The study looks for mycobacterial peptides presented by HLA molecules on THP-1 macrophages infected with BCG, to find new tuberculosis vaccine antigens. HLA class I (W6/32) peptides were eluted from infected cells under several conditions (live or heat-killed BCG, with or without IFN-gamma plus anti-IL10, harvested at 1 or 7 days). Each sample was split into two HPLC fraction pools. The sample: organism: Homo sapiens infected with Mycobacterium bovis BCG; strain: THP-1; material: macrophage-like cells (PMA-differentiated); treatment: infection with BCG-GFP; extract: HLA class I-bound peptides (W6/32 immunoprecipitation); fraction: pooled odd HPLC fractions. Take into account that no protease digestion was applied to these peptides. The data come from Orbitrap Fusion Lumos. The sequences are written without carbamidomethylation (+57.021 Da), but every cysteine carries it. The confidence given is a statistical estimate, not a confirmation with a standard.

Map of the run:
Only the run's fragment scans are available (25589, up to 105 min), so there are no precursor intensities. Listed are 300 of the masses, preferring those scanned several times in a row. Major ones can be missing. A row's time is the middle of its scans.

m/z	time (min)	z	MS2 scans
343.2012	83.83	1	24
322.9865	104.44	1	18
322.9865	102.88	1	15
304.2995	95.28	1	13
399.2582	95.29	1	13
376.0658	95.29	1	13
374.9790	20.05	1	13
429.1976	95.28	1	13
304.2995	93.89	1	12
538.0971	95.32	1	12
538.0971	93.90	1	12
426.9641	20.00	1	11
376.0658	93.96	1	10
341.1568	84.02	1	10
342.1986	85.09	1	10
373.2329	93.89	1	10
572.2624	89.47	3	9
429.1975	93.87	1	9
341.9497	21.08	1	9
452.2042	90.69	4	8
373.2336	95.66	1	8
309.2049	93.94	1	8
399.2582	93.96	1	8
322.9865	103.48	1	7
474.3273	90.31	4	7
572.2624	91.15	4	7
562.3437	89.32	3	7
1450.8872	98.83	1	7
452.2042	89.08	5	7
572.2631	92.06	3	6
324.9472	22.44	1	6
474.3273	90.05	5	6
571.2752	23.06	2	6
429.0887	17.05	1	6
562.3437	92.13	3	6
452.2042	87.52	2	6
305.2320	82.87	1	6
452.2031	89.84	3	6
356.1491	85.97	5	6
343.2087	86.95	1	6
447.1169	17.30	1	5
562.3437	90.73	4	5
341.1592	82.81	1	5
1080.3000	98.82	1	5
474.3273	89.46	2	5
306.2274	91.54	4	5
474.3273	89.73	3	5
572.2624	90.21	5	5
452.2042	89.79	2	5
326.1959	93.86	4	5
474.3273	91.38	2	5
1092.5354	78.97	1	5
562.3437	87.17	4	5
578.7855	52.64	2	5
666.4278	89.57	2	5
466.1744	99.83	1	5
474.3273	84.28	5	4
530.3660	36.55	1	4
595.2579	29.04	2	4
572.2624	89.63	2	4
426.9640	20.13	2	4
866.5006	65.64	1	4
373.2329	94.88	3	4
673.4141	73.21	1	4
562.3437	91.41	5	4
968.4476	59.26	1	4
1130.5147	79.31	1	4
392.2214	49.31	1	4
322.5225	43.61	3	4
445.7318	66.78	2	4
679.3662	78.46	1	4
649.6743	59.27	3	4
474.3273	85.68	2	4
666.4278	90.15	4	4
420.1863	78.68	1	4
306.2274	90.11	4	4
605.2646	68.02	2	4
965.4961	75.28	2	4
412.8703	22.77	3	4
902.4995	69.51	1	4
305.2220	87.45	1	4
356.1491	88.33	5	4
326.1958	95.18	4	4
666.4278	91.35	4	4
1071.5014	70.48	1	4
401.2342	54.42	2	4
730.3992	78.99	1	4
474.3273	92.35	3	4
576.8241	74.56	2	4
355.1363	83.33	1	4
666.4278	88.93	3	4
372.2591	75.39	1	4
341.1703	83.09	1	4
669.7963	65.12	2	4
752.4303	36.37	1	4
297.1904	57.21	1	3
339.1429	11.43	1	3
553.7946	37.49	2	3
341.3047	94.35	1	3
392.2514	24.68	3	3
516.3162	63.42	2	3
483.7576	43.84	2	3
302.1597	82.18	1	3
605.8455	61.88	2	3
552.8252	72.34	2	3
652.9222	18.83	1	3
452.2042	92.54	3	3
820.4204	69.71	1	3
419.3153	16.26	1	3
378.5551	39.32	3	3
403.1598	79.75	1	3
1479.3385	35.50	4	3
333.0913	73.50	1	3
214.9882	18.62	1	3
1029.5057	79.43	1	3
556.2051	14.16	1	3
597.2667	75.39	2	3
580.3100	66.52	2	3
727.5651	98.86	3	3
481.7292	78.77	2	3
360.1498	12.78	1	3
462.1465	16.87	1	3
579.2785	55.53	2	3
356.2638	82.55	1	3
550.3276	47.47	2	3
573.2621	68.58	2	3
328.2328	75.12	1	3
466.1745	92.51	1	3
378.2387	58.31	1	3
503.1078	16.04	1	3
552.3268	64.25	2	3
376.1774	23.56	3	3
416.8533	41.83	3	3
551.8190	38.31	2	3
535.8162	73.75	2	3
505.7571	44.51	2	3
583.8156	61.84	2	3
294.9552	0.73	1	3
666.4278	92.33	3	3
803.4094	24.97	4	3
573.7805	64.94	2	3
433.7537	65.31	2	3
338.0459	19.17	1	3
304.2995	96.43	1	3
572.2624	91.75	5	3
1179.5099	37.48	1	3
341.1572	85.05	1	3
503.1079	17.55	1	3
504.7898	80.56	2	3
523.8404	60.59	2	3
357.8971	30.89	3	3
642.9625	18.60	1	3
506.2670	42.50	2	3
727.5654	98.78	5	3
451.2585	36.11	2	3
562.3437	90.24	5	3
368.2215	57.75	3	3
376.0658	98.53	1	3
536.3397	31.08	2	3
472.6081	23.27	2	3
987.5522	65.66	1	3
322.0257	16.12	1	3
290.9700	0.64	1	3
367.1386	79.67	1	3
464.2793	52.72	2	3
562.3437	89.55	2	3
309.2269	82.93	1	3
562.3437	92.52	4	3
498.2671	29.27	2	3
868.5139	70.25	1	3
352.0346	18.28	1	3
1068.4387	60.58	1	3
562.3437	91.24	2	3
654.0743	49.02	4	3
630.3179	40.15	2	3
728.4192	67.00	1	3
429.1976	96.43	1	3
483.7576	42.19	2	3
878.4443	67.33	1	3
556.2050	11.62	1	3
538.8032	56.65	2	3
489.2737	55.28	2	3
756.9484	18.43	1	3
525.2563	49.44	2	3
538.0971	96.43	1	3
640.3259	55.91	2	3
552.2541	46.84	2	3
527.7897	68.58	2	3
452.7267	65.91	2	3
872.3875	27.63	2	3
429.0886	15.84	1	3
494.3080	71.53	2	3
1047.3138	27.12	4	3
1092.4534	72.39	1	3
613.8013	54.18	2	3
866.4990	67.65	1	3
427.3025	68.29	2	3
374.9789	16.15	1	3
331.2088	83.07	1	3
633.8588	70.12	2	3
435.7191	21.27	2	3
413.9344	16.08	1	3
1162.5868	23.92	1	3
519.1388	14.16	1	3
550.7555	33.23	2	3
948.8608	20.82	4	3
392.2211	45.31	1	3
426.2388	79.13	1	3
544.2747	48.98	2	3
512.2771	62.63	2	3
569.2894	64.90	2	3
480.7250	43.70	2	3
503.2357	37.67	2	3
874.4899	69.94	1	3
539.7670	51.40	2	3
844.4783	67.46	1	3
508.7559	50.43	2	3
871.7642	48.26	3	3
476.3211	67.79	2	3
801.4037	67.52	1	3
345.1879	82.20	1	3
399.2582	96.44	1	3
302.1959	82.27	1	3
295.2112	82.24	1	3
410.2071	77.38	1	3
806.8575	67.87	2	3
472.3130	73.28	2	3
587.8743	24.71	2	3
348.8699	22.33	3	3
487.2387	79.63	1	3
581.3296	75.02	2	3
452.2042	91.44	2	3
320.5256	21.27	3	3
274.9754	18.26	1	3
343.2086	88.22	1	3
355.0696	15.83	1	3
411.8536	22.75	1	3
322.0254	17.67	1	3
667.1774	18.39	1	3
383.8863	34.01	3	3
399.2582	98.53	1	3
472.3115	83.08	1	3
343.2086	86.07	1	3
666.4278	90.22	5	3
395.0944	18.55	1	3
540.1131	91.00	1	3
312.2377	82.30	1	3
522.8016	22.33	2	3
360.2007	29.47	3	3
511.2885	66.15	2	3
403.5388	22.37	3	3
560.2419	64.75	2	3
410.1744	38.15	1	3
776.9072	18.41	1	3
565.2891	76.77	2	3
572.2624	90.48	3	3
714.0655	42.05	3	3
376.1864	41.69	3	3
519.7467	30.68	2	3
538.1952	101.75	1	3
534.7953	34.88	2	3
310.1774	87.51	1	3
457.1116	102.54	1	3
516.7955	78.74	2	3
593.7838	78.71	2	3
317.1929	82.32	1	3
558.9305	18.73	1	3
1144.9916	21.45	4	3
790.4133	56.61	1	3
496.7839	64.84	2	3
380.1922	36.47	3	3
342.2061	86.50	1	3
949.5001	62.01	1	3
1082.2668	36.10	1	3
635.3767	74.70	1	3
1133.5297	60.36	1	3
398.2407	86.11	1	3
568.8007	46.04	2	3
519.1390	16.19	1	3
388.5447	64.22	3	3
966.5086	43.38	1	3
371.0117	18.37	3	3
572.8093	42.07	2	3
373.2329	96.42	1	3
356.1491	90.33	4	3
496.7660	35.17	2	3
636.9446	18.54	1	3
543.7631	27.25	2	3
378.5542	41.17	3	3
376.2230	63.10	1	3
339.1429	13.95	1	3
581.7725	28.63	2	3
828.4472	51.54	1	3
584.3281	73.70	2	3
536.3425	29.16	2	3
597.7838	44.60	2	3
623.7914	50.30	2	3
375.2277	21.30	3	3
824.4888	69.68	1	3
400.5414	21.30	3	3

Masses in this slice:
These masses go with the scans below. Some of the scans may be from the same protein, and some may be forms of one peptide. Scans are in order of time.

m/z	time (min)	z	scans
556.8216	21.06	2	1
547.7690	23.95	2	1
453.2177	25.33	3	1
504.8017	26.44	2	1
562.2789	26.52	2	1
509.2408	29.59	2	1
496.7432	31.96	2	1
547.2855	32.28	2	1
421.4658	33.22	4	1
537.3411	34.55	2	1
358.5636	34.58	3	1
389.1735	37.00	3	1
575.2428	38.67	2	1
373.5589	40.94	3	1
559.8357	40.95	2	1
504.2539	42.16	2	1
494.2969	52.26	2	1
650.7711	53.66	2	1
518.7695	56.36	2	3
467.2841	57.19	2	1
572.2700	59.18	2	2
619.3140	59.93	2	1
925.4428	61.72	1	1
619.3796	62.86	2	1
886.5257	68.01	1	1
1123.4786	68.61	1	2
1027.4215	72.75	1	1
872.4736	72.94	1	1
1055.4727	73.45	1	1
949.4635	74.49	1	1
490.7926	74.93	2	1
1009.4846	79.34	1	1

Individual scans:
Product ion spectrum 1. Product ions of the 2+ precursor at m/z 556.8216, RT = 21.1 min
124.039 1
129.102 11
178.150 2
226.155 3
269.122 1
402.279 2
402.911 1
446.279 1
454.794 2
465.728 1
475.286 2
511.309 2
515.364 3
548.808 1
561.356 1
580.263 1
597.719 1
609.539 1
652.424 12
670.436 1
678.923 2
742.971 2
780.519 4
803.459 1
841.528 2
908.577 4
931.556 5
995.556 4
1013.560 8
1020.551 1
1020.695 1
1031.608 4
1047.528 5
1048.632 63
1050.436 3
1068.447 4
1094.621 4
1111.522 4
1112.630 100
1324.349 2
ID: GM(+15.99)QKHLRKV
Reliability: strong
From: Zinc finger protein Rlf (RLF, Q13129, Homo sapiens)
Annotated peaks: {"402.28": "y3", "515.36": "y4", "652.42": "y5", "780.52": "y6", "908.58": "y7", "454.79": "y7++", "995.56": "b8", "446.28": "y7-NH3++", "269.12": "b3-CH4SO", "580.26": "b5-H2O", "803.46": "b7-CH4SO", "931.56": "b8-CH4SO", "1112.63": "precursor"}

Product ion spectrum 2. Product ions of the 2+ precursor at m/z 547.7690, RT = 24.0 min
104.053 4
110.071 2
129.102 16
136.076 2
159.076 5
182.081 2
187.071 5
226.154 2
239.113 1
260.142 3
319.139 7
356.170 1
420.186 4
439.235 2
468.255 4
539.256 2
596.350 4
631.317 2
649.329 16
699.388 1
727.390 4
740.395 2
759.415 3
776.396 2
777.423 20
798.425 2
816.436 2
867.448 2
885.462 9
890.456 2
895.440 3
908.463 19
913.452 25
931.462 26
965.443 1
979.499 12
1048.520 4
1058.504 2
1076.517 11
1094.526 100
ID: DAMKTKTHY
Reliability: very strong
From: MHC class I polypeptide-related sequence A (MICA, Q29983, Homo sapiens) (or a close relative)
Annotated peaks: {"182.08": "y1", "319.14": "y2", "420.19": "y3", "649.33": "y5", "777.42": "y6", "908.46": "y7", "979.50": "y8", "187.07": "b2", "776.40": "b7", "913.45": "b8", "631.32": "y5-H2O", "759.42": "y6-H2O", "890.46": "y7-H2O", "895.44": "b8-H2O", "159.08": "a2", "885.46": "a8", "539.26": "precursor-NH3++", "1094.53": "precursor", "239.11": "internal TH", "260.14": "internal MK", "468.26": "internal TKTH", "104.05": "imm(M)", "110.07": "imm(H)", "136.08": "imm(Y)"}

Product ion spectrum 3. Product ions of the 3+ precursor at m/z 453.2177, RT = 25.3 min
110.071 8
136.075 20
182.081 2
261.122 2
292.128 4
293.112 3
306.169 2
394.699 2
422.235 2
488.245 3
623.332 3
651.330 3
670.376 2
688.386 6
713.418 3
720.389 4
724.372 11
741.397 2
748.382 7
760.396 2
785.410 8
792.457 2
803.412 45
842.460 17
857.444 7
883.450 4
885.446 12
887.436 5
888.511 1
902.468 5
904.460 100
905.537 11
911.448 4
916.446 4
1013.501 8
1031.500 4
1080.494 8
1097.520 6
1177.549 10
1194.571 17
ID: none found

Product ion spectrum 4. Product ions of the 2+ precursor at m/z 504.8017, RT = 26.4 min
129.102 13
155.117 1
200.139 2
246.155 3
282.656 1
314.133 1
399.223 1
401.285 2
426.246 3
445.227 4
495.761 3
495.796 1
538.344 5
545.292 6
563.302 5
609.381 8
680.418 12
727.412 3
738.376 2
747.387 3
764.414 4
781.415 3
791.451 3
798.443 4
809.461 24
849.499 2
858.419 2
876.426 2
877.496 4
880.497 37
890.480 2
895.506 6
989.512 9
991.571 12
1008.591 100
ID: KAEAAHRIL
Reliability: very strong
From: Nuclear receptor corepressor 2 (NCOR2, Q9Y618, Homo sapiens)
Annotated peaks: {"401.29": "y3", "538.34": "y4", "609.38": "y5", "680.42": "y6", "809.46": "y7", "880.50": "y8", "200.14": "b2", "764.41": "b7", "877.50": "b8", "791.45": "y7-H2O", "747.39": "b7-NH3", "849.50": "a8", "495.80": "precursor-H2O++", "1008.59": "precursor"}

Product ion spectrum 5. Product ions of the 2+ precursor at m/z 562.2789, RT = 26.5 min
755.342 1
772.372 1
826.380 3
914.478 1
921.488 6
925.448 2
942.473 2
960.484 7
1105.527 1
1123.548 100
ID: SDREQRAVY
Reliability: strong
From: DnaJ homolog subfamily C member 9 (DNAJC9, Q8WXX5, Homo sapiens)
Annotated peaks: {"921.49": "y7", "772.37": "b6", "942.47": "b8", "755.34": "b6-NH3", "826.38": "b7-NH3", "925.45": "b8-NH3", "914.48": "a8", "1123.55": "precursor"}

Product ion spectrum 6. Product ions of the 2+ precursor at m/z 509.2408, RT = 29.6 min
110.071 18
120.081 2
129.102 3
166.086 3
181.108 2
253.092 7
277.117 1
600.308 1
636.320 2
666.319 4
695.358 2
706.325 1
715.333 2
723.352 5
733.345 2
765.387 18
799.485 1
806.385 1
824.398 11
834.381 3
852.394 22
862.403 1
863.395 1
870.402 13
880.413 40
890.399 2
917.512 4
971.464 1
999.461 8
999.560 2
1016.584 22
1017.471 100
ID: HDVRQSEF
Reliability: very strong
From: CCR4-NOT transcription complex subunit 1 (CNOT1, A5YKK6, Homo sapiens)
Annotated peaks: {"166.09": "y1", "666.32": "y5", "765.39": "y6", "880.41": "y7", "253.09": "b2", "636.32": "b5", "723.35": "b6", "852.39": "b7", "277.12": "y2-H2O", "862.40": "y7-H2O", "863.40": "y7-NH3", "706.33": "b6-NH3", "834.38": "b7-H2O", "695.36": "a6", "824.40": "a7", "1017.47": "precursor", "110.07": "imm(H)", "120.08": "imm(F)"}

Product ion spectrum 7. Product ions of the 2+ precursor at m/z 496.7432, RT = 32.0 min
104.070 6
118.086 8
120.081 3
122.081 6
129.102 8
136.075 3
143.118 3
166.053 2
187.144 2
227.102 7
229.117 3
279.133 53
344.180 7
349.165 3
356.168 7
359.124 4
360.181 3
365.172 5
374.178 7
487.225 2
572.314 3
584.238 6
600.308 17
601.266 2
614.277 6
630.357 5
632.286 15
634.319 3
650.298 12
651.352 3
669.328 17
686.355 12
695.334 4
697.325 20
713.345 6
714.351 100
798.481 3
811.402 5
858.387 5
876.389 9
ID: IGRSGENPY
Reliability: strong
From: Alpha-methylacyl-CoA racemase (AMACR, Q9UHK6, Homo sapiens)
Annotated peaks: {"279.13": "y2", "600.31": "b6", "714.35": "b7", "811.40": "b8", "697.33": "b7-NH3", "349.17": "b7-NH3++", "143.12": "a2", "572.31": "a6", "686.36": "a7", "136.08": "imm(Y)"}

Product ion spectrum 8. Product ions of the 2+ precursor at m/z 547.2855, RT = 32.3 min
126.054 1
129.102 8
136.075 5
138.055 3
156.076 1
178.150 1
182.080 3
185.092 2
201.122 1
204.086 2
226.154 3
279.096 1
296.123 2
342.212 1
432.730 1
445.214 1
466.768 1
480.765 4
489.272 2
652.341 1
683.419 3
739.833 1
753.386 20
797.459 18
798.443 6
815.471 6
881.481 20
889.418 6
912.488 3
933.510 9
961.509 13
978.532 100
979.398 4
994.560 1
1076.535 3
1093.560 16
ID: DPKTRSLNY
Reliability: very strong
From: Ubiquitin carboxyl-terminal hydrolase 7 (USP7, Q93009, Homo sapiens)
Annotated peaks: {"182.08": "y1", "296.12": "y2", "652.34": "y5", "753.39": "y6", "881.48": "y7", "978.53": "y8", "798.44": "b7", "912.49": "b8", "279.10": "y2-NH3", "432.73": "y7-NH3++", "961.51": "y8-NH3", "480.77": "y8-H2O++", "185.09": "a2", "1093.56": "precursor", "201.12": "internal SL", "226.15": "internal PK", "683.42": "internal PKTRSL", "136.08": "imm(Y)"}

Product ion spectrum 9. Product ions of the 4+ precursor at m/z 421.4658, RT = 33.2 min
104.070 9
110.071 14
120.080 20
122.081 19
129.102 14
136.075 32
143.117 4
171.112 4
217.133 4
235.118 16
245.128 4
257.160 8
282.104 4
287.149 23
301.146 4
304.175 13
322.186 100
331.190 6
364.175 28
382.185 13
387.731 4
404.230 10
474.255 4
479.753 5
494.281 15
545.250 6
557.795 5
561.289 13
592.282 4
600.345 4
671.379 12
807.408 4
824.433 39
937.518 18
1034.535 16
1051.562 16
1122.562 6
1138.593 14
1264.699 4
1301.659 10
ID: HPFYSNISKDRRY
Reliability: very strong
From: Probable phosphoglycerate mutase 4 (PGAM4, Q8N0Y7, Homo sapiens) (or a close relative)
Annotated peaks: {"494.28": "y3", "824.43": "y6", "937.52": "y7", "1051.56": "y8", "1138.59": "y9", "1301.66": "y10", "235.12": "b2", "382.19": "b3", "545.25": "b4", "592.28": "y4-NH3", "807.41": "y6-NH3", "1034.54": "y8-NH3", "561.29": "y9-NH3++", "364.18": "b3-H2O", "217.13": "internal PF-CO", "245.13": "internal PF", "110.07": "imm(H)", "120.08": "imm(F)", "136.08": "imm(Y)"}

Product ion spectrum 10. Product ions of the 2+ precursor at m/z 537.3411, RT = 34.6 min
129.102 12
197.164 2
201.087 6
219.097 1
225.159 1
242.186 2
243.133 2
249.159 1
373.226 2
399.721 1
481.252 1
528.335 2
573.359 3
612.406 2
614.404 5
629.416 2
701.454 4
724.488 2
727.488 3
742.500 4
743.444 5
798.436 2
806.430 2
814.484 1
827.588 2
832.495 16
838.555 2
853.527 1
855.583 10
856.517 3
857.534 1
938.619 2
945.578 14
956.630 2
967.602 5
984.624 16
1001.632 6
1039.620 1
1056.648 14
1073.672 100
ID: KLMKKLLEA
Reliability: very strong
From: Alpha-soluble NSF attachment protein (NAPA, P54920, Homo sapiens)
Annotated peaks: {"219.10": "y2", "573.36": "y5", "701.45": "y6", "832.50": "y7", "945.58": "y8", "242.19": "b2", "373.23": "b3", "629.42": "b5", "742.50": "b6", "855.58": "b7", "984.62": "b8", "201.09": "y2-H2O", "814.48": "y7-H2O", "225.16": "b2-NH3", "724.49": "b6-H2O", "838.56": "b7-NH3", "967.60": "b8-NH3", "827.59": "a7", "956.63": "a8", "528.34": "precursor-H2O++", "1073.67": "precursor"}

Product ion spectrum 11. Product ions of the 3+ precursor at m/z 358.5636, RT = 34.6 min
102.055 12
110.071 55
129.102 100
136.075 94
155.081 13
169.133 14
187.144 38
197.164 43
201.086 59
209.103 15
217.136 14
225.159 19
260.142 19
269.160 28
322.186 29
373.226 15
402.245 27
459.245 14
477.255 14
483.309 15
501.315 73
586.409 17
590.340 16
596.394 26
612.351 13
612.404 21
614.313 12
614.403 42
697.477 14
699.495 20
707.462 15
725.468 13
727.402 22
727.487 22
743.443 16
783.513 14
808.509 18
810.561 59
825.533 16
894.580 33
ID: no confident match

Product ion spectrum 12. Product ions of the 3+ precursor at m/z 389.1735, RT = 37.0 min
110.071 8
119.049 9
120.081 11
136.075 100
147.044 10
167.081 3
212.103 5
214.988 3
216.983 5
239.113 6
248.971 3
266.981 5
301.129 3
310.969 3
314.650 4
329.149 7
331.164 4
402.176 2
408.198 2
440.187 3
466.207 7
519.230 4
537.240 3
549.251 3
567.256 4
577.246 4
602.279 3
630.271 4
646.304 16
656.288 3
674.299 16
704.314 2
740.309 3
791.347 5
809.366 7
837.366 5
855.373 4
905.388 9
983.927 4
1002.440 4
ID: YPNSHTHYF
Reliability: very strong
From: CCR4-NOT transcription complex subunit 1 (CNOT1, A5YKK6, Homo sapiens)
Annotated peaks: {"329.15": "y2", "466.21": "y3", "567.26": "y4", "704.31": "y5", "791.35": "y6", "905.39": "y7", "1002.44": "y8", "837.37": "b7", "809.37": "a7", "212.10": "internal PN", "239.11": "internal HT", "301.13": "internal HY", "402.18": "internal THY", "440.19": "internal NSHT", "537.24": "internal PNSHT", "674.30": "internal PNSHTH", "110.07": "imm(H)", "120.08": "imm(F)", "136.08": "imm(Y)"}

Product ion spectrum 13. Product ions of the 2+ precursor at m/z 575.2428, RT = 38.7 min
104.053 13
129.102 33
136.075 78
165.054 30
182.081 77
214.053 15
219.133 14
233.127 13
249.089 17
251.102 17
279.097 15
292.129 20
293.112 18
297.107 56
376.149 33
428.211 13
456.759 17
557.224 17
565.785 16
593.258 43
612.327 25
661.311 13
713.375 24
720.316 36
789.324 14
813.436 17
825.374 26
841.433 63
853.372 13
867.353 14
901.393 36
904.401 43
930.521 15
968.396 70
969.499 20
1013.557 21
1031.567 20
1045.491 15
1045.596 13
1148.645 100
ID: TM(+15.99)KDTPYDY
Reliability: very strong
From: Serine/threonine-protein kinase 10 (STK10, O94804, Homo sapiens)
Annotated peaks: {"182.08": "y1", "297.11": "y2", "557.22": "y4", "901.39": "y7", "249.09": "b2", "593.26": "b5", "853.37": "b7", "968.40": "b8", "279.10": "y2-H2O", "428.21": "b4-CH4SO", "904.40": "b8-CH4SO", "825.37": "a7", "376.15": "internal PYD", "104.05": "imm(M)", "136.08": "imm(Y)"}

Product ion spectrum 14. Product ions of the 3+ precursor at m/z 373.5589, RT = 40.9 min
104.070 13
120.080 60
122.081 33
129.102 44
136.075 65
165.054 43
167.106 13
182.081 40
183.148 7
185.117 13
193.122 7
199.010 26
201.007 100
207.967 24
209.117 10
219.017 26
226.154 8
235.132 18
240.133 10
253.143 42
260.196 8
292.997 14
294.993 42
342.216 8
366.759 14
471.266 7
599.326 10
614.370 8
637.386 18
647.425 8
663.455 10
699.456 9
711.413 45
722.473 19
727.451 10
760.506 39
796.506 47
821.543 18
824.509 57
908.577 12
ID: LPKM(+15.99)KPLLY
Reliability: very strong
From: Beta-galactosidase (GLB1, P16278, Homo sapiens)
Annotated peaks: {"182.08": "y1", "614.37": "b5", "711.41": "b6", "824.51": "b7", "235.13": "b4-NH3++", "647.43": "b6-CH4SO", "760.51": "b7-CH4SO", "183.15": "a2", "796.51": "a7", "136.08": "imm(Y)"}

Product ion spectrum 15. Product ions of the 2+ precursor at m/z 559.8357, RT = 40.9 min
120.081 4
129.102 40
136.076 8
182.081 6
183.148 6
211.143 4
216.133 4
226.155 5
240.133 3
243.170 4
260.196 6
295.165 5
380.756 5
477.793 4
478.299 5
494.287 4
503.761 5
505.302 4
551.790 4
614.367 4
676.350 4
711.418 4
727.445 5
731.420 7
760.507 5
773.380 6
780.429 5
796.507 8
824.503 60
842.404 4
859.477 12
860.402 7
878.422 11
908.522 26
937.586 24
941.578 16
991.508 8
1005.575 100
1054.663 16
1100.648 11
The same neutral mass as scan 14, in a different charge state and at about the same time. The peaks in common include scan 14's b5, b6, b7 and y1.
ID: LPKM(+15.99)KPLLY
Reliability: very strong
From: Beta-galactosidase (GLB1, P16278, Homo sapiens)
Annotated peaks: {"182.08": "y1", "295.17": "y2", "505.30": "y4", "780.43": "y6", "908.52": "y7", "1005.58": "y8", "211.14": "b2", "614.37": "b5", "711.42": "b6", "824.50": "b7", "937.59": "b8", "941.58": "y8-CH4SO", "760.51": "b7-CH4SO", "183.15": "a2", "796.51": "a7", "226.16": "internal PK", "136.08": "imm(Y)"}

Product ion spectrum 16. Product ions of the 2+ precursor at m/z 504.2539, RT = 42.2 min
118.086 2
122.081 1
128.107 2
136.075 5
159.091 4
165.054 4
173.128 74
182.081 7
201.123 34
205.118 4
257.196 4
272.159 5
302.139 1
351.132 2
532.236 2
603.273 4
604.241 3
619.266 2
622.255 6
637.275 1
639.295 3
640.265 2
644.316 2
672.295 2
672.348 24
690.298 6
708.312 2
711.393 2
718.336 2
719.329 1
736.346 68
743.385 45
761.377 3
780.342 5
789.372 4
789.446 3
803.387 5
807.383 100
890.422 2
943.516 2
ID: SIAPRM(+15.99)MSV
Reliability: strong
From: DNA-directed RNA polymerase II subunit RPB2 (POLR2B, P30876, Homo sapiens)
Annotated peaks: {"118.09": "y1", "205.12": "y2", "639.30": "y5", "736.35": "y6", "807.38": "y7", "201.12": "b2", "272.16": "b3", "672.35": "b6", "803.39": "b7", "890.42": "b8", "718.34": "y6-H2O", "743.39": "y7-CH4SO", "789.37": "y7-H2O", "173.13": "a2", "532.24": "internal PRM(+15.99)M", "619.27": "internal PRM(+15.99)MS"}

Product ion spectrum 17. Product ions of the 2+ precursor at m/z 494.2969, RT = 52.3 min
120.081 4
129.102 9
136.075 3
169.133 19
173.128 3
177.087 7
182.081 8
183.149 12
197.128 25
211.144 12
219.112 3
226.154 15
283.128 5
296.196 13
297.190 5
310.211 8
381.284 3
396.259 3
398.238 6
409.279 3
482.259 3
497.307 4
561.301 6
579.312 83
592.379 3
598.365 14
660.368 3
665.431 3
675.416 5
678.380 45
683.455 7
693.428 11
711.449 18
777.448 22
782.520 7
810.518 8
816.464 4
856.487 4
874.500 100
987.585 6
ID: LPVVPKATY
Reliability: very strong
From: Cdc42 effector protein 4 (CDC42EP4, Q9H3Q1, Homo sapiens)
Annotated peaks: {"182.08": "y1", "283.13": "y2", "482.26": "y4", "579.31": "y5", "678.38": "y6", "777.45": "y7", "874.50": "y8", "211.14": "b2", "310.21": "b3", "409.28": "b4", "561.30": "y5-H2O", "660.37": "y6-H2O", "856.49": "y8-H2O", "183.15": "a2", "381.28": "a4", "987.59": "precursor", "169.13": "internal PV-CO", "197.13": "internal PV", "226.15": "internal PK", "296.20": "internal PVV", "297.19": "internal PKA", "396.26": "internal VPKA", "398.24": "internal PKAT", "592.38": "internal PVVPKA", "136.08": "imm(Y)"}

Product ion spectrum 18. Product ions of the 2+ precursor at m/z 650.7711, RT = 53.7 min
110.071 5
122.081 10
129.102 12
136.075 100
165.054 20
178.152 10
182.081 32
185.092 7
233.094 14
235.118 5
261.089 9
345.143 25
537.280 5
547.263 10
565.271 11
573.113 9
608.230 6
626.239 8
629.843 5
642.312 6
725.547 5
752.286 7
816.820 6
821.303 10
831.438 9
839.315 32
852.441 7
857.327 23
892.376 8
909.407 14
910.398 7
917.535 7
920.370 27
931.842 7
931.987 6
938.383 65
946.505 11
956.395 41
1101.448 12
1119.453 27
ID: EMMPHSGSVYY
Reliability: very strong
From: Nuclear receptor subfamily 4 group A member 2 (NR4A2, P43354, Homo sapiens)
Annotated peaks: {"182.08": "y1", "345.14": "y2", "909.41": "y8", "261.09": "b2", "626.24": "b5", "857.33": "b8", "956.40": "b9", "1119.45": "b10", "608.23": "b5-H2O", "752.29": "b7-H2O", "839.32": "b8-H2O", "938.38": "b9-H2O", "1101.45": "b10-H2O", "233.09": "a2", "235.12": "internal PH", "565.27": "internal PHSGSV", "110.07": "imm(H)", "136.08": "imm(Y)"}

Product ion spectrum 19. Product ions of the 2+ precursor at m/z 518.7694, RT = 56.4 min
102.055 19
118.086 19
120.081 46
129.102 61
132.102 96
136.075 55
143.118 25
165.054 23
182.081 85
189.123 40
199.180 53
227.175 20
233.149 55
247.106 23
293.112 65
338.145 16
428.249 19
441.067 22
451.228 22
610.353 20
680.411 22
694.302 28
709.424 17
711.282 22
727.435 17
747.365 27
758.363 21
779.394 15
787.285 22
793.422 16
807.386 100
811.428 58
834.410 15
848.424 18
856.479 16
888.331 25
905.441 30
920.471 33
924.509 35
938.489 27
ID: KLFENDTGL
Reliability: strong
From: Zinc finger MYND domain-containing protein 12 (ZMYND12, Q9H0C1, Homo sapiens)
Annotated peaks: {"132.10": "y1", "189.12": "y2", "747.37": "b6", "905.44": "b8", "102.06": "imm(E)", "120.08": "imm(F)"}

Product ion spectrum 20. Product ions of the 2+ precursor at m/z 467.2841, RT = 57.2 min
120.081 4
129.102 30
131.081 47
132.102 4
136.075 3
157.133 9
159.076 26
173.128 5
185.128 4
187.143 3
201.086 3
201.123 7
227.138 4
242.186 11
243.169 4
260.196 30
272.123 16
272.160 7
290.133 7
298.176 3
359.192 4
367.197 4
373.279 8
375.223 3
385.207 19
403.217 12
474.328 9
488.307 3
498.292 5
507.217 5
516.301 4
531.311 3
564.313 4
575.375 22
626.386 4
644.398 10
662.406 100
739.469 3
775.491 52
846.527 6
ID: SAISTTLKL
Reliability: very strong
From: Mitochondrial sodium/calcium exchanger protein (SLC8B1, Q6J4K2, Homo sapiens)
Annotated peaks: {"132.10": "y1", "260.20": "y2", "373.28": "y3", "474.33": "y4", "575.38": "y5", "662.41": "y6", "775.49": "y7", "846.53": "y8", "159.08": "b2", "272.16": "b3", "359.19": "b4", "242.19": "y2-H2O", "243.17": "y2-NH3", "644.40": "y6-H2O", "131.08": "a2", "157.13": "internal AI-CO", "173.13": "internal IS-CO", "185.13": "internal AI", "201.12": "internal IS", "272.12": "internal STT-H2O", "290.13": "internal STT", "403.22": "internal ISTT"}

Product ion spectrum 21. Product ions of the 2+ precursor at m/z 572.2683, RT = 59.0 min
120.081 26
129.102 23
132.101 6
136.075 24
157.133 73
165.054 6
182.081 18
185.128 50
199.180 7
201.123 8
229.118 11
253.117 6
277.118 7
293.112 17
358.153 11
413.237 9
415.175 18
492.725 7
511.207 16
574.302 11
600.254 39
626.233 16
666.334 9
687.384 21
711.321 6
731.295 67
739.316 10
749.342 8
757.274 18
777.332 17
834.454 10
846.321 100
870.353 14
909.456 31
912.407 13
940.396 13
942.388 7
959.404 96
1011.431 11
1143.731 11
ID: ALLDMGQGHMA
Reliability: very strong
From: Sialoadhesin (SIGLEC1, Q9BZZ2, Homo sapiens)
Annotated peaks: {"358.15": "y3", "415.18": "y4", "600.25": "y6", "731.30": "y7", "846.32": "y8", "959.40": "y9", "185.13": "b2", "413.24": "b4", "157.13": "a2", "201.12": "internal LD-CO", "229.12": "internal LD"}

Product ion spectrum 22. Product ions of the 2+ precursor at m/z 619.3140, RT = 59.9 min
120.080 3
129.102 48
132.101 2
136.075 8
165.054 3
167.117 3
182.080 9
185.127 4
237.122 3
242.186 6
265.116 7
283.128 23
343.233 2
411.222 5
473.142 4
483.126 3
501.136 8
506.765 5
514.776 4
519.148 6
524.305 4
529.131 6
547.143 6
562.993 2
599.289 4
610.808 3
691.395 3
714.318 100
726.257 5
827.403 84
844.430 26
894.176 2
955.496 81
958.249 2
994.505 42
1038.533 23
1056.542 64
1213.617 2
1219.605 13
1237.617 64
ID: (-17.03)-QPRSFDLKTY
Reliability: very strong
From: Zinc finger protein Rlf (RLF, Q13129, Homo sapiens)
Annotated peaks: {"182.08": "y1", "283.13": "y2", "411.22": "y3", "524.31": "y4", "599.29": "b5", "714.32": "b6", "827.40": "b7", "955.50": "b8", "1056.54": "b9", "265.12": "y2-H2O", "1038.53": "b9-H2O", "1237.62": "precursor", "242.19": "internal LK", "343.23": "internal LKT", "120.08": "imm(F)", "136.08": "imm(Y)"}

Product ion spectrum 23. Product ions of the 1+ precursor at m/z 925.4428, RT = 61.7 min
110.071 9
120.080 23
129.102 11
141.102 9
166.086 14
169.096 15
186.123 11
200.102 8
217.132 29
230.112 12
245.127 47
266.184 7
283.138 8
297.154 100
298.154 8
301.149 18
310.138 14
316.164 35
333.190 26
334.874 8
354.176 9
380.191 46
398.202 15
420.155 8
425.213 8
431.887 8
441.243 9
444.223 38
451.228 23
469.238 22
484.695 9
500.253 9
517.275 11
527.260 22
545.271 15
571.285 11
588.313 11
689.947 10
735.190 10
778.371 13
ID: FPAQTASGF
Reliability: very strong
From: BAR/IMD domain-containing adapter protein 2 (BAIAP2, Q9UQB8, Homo sapiens)
Annotated peaks: {"166.09": "y1", "310.14": "y3", "778.37": "y8", "245.13": "b2", "316.16": "b3", "444.22": "b4", "545.27": "b5", "527.26": "b5-H2O", "217.13": "a2", "517.28": "a5", "283.14": "internal AQT-H2O", "297.15": "internal PAQ", "301.15": "internal AQT", "398.20": "internal PAQT", "469.24": "internal PAQTA", "120.08": "imm(F)"}

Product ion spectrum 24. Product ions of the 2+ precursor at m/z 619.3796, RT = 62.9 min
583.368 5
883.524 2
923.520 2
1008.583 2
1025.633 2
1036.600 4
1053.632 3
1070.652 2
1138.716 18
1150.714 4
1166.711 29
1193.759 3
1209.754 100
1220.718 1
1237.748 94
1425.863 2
ID: no peptide assigned

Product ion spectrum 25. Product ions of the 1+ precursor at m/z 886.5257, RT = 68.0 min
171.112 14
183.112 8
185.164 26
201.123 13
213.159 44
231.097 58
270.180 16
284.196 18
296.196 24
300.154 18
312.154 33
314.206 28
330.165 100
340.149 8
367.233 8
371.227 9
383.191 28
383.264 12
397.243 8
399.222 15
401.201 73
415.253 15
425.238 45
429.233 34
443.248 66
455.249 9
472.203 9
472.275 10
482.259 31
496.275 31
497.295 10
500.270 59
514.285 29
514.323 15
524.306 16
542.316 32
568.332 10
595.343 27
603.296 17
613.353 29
ID: VLTSALSPV
Reliability: moderate
Competing matches: LSLSALPVS, very weak
Annotated peaks (best match): {"415.25": "y4", "213.16": "b2", "314.21": "b3", "472.28": "b5", "397.24": "y4-H2O", "185.16": "a2"}

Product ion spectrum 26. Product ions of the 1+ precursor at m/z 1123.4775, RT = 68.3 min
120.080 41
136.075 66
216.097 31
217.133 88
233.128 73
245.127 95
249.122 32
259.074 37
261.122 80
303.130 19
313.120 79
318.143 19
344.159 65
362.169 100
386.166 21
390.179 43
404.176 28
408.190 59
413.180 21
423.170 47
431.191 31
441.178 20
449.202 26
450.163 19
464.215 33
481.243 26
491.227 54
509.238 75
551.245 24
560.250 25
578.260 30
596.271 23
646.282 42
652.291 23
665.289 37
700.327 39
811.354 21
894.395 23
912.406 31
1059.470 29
ID: FPYTSSQM(+15.99)F
Reliability: very strong
From: E3 SUMO-protein ligase PIAS1 (PIAS1, O75925, Homo sapiens)
Annotated peaks: {"313.12": "y2", "441.18": "y3", "245.13": "b2", "408.19": "b3", "509.24": "b4", "596.27": "b5", "811.35": "b7", "249.12": "y2-CH4SO", "423.17": "y3-H2O", "464.22": "y4-CH4SO", "551.25": "y5-CH4SO", "652.29": "y6-CH4SO", "912.41": "y8-CH4SO", "491.23": "b4-H2O", "578.26": "b5-H2O", "665.29": "b6-H2O", "894.40": "b8-CH4SO", "217.13": "a2", "481.24": "a4", "1059.47": "precursor-CH4SO", "216.10": "internal SQ", "233.13": "internal PY-CO", "261.12": "internal PY", "303.13": "internal SSQ", "344.16": "internal PYT-H2O", "362.17": "internal PYT", "404.18": "internal TSSQ", "449.20": "internal PYTS", "450.16": "internal SSQM(+15.99)", "120.08": "imm(F)", "136.08": "imm(Y)"}

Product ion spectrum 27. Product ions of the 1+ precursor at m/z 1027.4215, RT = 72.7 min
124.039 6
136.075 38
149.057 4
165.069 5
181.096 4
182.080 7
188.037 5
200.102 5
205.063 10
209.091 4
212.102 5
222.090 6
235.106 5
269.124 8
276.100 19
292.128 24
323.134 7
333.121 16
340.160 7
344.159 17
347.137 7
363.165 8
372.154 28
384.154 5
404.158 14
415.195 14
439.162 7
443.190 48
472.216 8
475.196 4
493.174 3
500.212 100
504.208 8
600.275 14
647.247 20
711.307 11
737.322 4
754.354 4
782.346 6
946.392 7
ID: (-17.03)-QPYAGM(+15.99)QAY
Reliability: very strong
From: FK506-binding protein 15 (FKBP15, Q5T1M5, Homo sapiens)
Annotated peaks: {"182.08": "y1", "209.09": "b2", "372.15": "b3", "443.19": "b4", "500.21": "b5", "647.25": "b6", "235.11": "y2-H2O", "363.17": "y3-H2O", "711.31": "b7-CH4SO", "782.35": "b8-CH4SO", "181.10": "a2", "344.16": "a3", "415.20": "a4", "472.22": "a5", "200.10": "internal QA", "205.06": "internal GM(+15.99)", "276.10": "internal M(+15.99)Q", "292.13": "internal YAG", "333.12": "internal GM(+15.99)Q", "347.14": "internal M(+15.99)QA", "404.16": "internal AGM(+15.99)Q", "439.16": "internal YAGM(+15.99)", "136.08": "imm(Y)"}

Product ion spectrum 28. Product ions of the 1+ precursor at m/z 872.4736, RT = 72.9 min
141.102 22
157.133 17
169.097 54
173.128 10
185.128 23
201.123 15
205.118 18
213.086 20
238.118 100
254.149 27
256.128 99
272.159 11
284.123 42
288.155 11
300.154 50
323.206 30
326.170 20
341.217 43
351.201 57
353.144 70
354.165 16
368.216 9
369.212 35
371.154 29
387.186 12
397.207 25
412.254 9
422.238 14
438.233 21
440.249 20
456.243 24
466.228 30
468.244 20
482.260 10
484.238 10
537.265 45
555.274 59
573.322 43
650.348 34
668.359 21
ID: ALDPASISV
Reliability: very strong
From: DCN1-like protein 1 (DCUN1D1, Q96GG9, Homo sapiens)
Annotated peaks: {"205.12": "y2", "573.32": "y6", "185.13": "b2", "300.15": "b3", "397.21": "b4", "468.24": "b5", "555.27": "b6", "668.36": "b7", "537.27": "b6-H2O", "650.35": "b7-H2O", "157.13": "a2", "272.16": "a3", "369.21": "a4", "440.25": "a5", "238.12": "internal PAS-H2O", "256.13": "internal PAS", "284.12": "internal DPA", "288.16": "internal SIS", "326.17": "internal LDP", "371.15": "internal DPAS", "456.24": "internal PASIS"}

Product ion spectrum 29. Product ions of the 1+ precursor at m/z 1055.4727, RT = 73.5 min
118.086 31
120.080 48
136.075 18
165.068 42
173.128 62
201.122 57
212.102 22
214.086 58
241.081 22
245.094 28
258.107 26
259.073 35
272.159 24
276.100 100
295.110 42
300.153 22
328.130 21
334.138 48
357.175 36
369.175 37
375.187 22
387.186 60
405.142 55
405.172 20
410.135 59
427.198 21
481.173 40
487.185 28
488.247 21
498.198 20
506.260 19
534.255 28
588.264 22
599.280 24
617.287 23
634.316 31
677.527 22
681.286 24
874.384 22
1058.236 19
ID: SLADFM(+15.99)QEV
Reliability: very strong
From: CCR4-NOT transcription complex subunit 1 (CNOT1, A5YKK6, Homo sapiens)
Annotated peaks: {"118.09": "y1", "375.19": "y3", "201.12": "b2", "272.16": "b3", "387.19": "b4", "534.26": "b5", "681.29": "b6", "357.18": "y3-H2O", "369.18": "b4-H2O", "617.29": "b6-CH4SO", "173.13": "a2", "506.26": "a5", "300.15": "internal LAD", "334.14": "internal ADF", "405.14": "internal M(+15.99)QE", "410.14": "internal DFM(+15.99)", "481.17": "internal ADFM(+15.99)", "120.08": "imm(F)"}

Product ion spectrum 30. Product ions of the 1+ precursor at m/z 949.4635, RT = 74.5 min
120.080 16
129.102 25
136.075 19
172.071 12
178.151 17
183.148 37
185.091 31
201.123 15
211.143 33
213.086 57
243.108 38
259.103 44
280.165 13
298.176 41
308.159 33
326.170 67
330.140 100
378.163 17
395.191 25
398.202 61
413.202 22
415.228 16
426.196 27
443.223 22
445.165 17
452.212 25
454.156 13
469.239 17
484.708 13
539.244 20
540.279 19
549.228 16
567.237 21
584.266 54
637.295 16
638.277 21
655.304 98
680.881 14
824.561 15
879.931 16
ID: DPISGNALY
Reliability: very strong
From: 5'-AMP-activated protein kinase subunit gamma-2 (PRKAG2, Q9UGJ0, Homo sapiens)
Annotated peaks: {"213.09": "b2", "326.17": "b3", "413.20": "b4", "584.27": "b6", "655.30": "b7", "395.19": "b4-H2O", "452.21": "b5-H2O", "567.24": "b6-NH3", "637.30": "b7-H2O", "638.28": "b7-NH3", "185.09": "a2", "298.18": "a3", "172.07": "internal GN", "183.15": "internal PI-CO", "201.12": "internal IS", "211.14": "internal PI", "243.11": "internal GNA", "259.10": "internal SGN", "330.14": "internal SGNA", "469.24": "internal PISGN", "540.28": "internal PISGNA", "136.08": "imm(Y)"}

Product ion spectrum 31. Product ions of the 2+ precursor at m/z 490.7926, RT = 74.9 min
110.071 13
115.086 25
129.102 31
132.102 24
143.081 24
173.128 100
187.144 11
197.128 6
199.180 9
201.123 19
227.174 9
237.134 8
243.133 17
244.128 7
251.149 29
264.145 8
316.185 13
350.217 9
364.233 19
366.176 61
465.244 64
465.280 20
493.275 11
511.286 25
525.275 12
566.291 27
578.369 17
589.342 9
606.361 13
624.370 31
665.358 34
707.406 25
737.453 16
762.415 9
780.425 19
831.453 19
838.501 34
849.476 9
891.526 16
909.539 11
ID: AATLLHLEL
Reliability: very strong
From: Leucine-rich repeat-containing protein 14 (LRRC14, Q15048, Homo sapiens)
Annotated peaks: {"132.10": "y1", "511.29": "y4", "624.37": "y5", "737.45": "y6", "838.50": "y7", "909.54": "y8", "143.08": "b2", "244.13": "b3", "849.48": "b8", "243.13": "y2-H2O", "493.28": "y4-H2O", "606.36": "y5-H2O", "891.53": "y8-H2O", "589.34": "b6-H2O", "115.09": "a2", "364.23": "internal LLH", "465.28": "internal TLLH", "110.07": "imm(H)"}

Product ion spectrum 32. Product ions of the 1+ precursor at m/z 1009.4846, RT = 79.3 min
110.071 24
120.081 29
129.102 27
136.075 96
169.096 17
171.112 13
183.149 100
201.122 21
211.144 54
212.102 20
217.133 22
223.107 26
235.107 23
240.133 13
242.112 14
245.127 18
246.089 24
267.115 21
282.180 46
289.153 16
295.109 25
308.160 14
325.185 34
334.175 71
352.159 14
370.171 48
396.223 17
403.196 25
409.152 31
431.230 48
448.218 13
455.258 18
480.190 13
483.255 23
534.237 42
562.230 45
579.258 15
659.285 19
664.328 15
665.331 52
ID: VAYMNPIAM
Reliability: strong
From: Protein FAM133A (FAM133A, Q8N9E0, Homo sapiens) (or a close relative)
Annotated peaks: {"431.23": "y4", "171.11": "b2", "334.18": "b3", "579.26": "b5", "562.23": "b5-NH3", "659.29": "b6-NH3", "282.18": "internal PIA", "325.19": "internal NPI", "396.22": "internal NPIA", "409.15": "internal YMN", "480.19": "internal AYMN", "136.08": "imm(Y)"}

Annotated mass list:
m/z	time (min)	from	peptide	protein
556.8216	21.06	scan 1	GM(+15.99)QKHLRKV	RLF
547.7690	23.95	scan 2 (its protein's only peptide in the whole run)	DAMKTKTHY	MICA (or a close relative) (rests on one peptide)
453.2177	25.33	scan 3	no label	-
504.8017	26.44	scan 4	KAEAAHRIL	NCOR2
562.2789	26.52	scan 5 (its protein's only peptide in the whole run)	SDREQRAVY	DNAJC9 (rests on one peptide)
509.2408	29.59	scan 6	HDVRQSEF	CNOT1
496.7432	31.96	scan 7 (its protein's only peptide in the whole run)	IGRSGENPY	AMACR (rests on one peptide)
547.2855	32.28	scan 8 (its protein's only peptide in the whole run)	DPKTRSLNY	USP7 (rests on one peptide)
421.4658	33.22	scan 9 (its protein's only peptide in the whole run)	HPFYSNISKDRRY	PGAM4 (or a close relative) (rests on one peptide)
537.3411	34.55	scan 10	KLMKKLLEA	NAPA
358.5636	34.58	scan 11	no label	-
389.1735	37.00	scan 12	YPNSHTHYF	CNOT1
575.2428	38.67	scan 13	TM(+15.99)KDTPYDY	STK10
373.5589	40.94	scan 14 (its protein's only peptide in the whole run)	LPKM(+15.99)KPLLY	GLB1 (rests on one peptide)
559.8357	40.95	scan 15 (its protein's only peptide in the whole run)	LPKM(+15.99)KPLLY	GLB1 (rests on one peptide)
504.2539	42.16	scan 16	SIAPRM(+15.99)MSV	POLR2B
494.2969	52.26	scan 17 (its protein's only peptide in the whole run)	LPVVPKATY	CDC42EP4 (rests on one peptide)
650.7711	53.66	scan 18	EMMPHSGSVYY	NR4A2
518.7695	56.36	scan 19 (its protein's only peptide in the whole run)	KLFENDTGL	ZMYND12 (rests on one peptide)
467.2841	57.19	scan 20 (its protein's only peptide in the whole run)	SAISTTLKL	SLC8B1 (rests on one peptide)
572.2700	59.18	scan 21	ALLDMGQGHMA	SIGLEC1
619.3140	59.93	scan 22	(-17.03)-QPRSFDLKTY	RLF
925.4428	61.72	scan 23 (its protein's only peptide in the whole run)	FPAQTASGF	BAIAP2 (rests on one peptide)
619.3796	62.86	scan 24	no label	-
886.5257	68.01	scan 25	VLTSALSPV (uncertain)	-
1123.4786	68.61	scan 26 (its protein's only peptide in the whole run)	FPYTSSQM(+15.99)F	PIAS1 (rests on one peptide)
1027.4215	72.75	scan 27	(-17.03)-QPYAGM(+15.99)QAY	FKBP15
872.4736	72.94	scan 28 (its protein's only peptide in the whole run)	ALDPASISV	DCUN1D1 (rests on one peptide)
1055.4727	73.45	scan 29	SLADFM(+15.99)QEV	CNOT1
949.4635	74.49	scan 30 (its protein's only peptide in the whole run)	DPISGNALY	PRKAG2 (rests on one peptide)
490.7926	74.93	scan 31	AATLLHLEL	LRRC14
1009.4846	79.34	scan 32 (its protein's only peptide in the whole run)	VAYMNPIAM	FAM133A (or a close relative) (rests on one peptide)

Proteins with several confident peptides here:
- Scans 1 and 22: 2 peptides of Zinc finger protein Rlf (RLF, Q13129, Homo sapiens). These scans cover residues 970-978 and 1755-1764 of its 1914 residues.
- Scans 6, 12 and 29: 3 peptides of CCR4-NOT transcription complex subunit 1 (CNOT1, A5YKK6, Homo sapiens). These scans cover residues 254-262, 1978-1985 and 2276-2284 of its 2376 residues.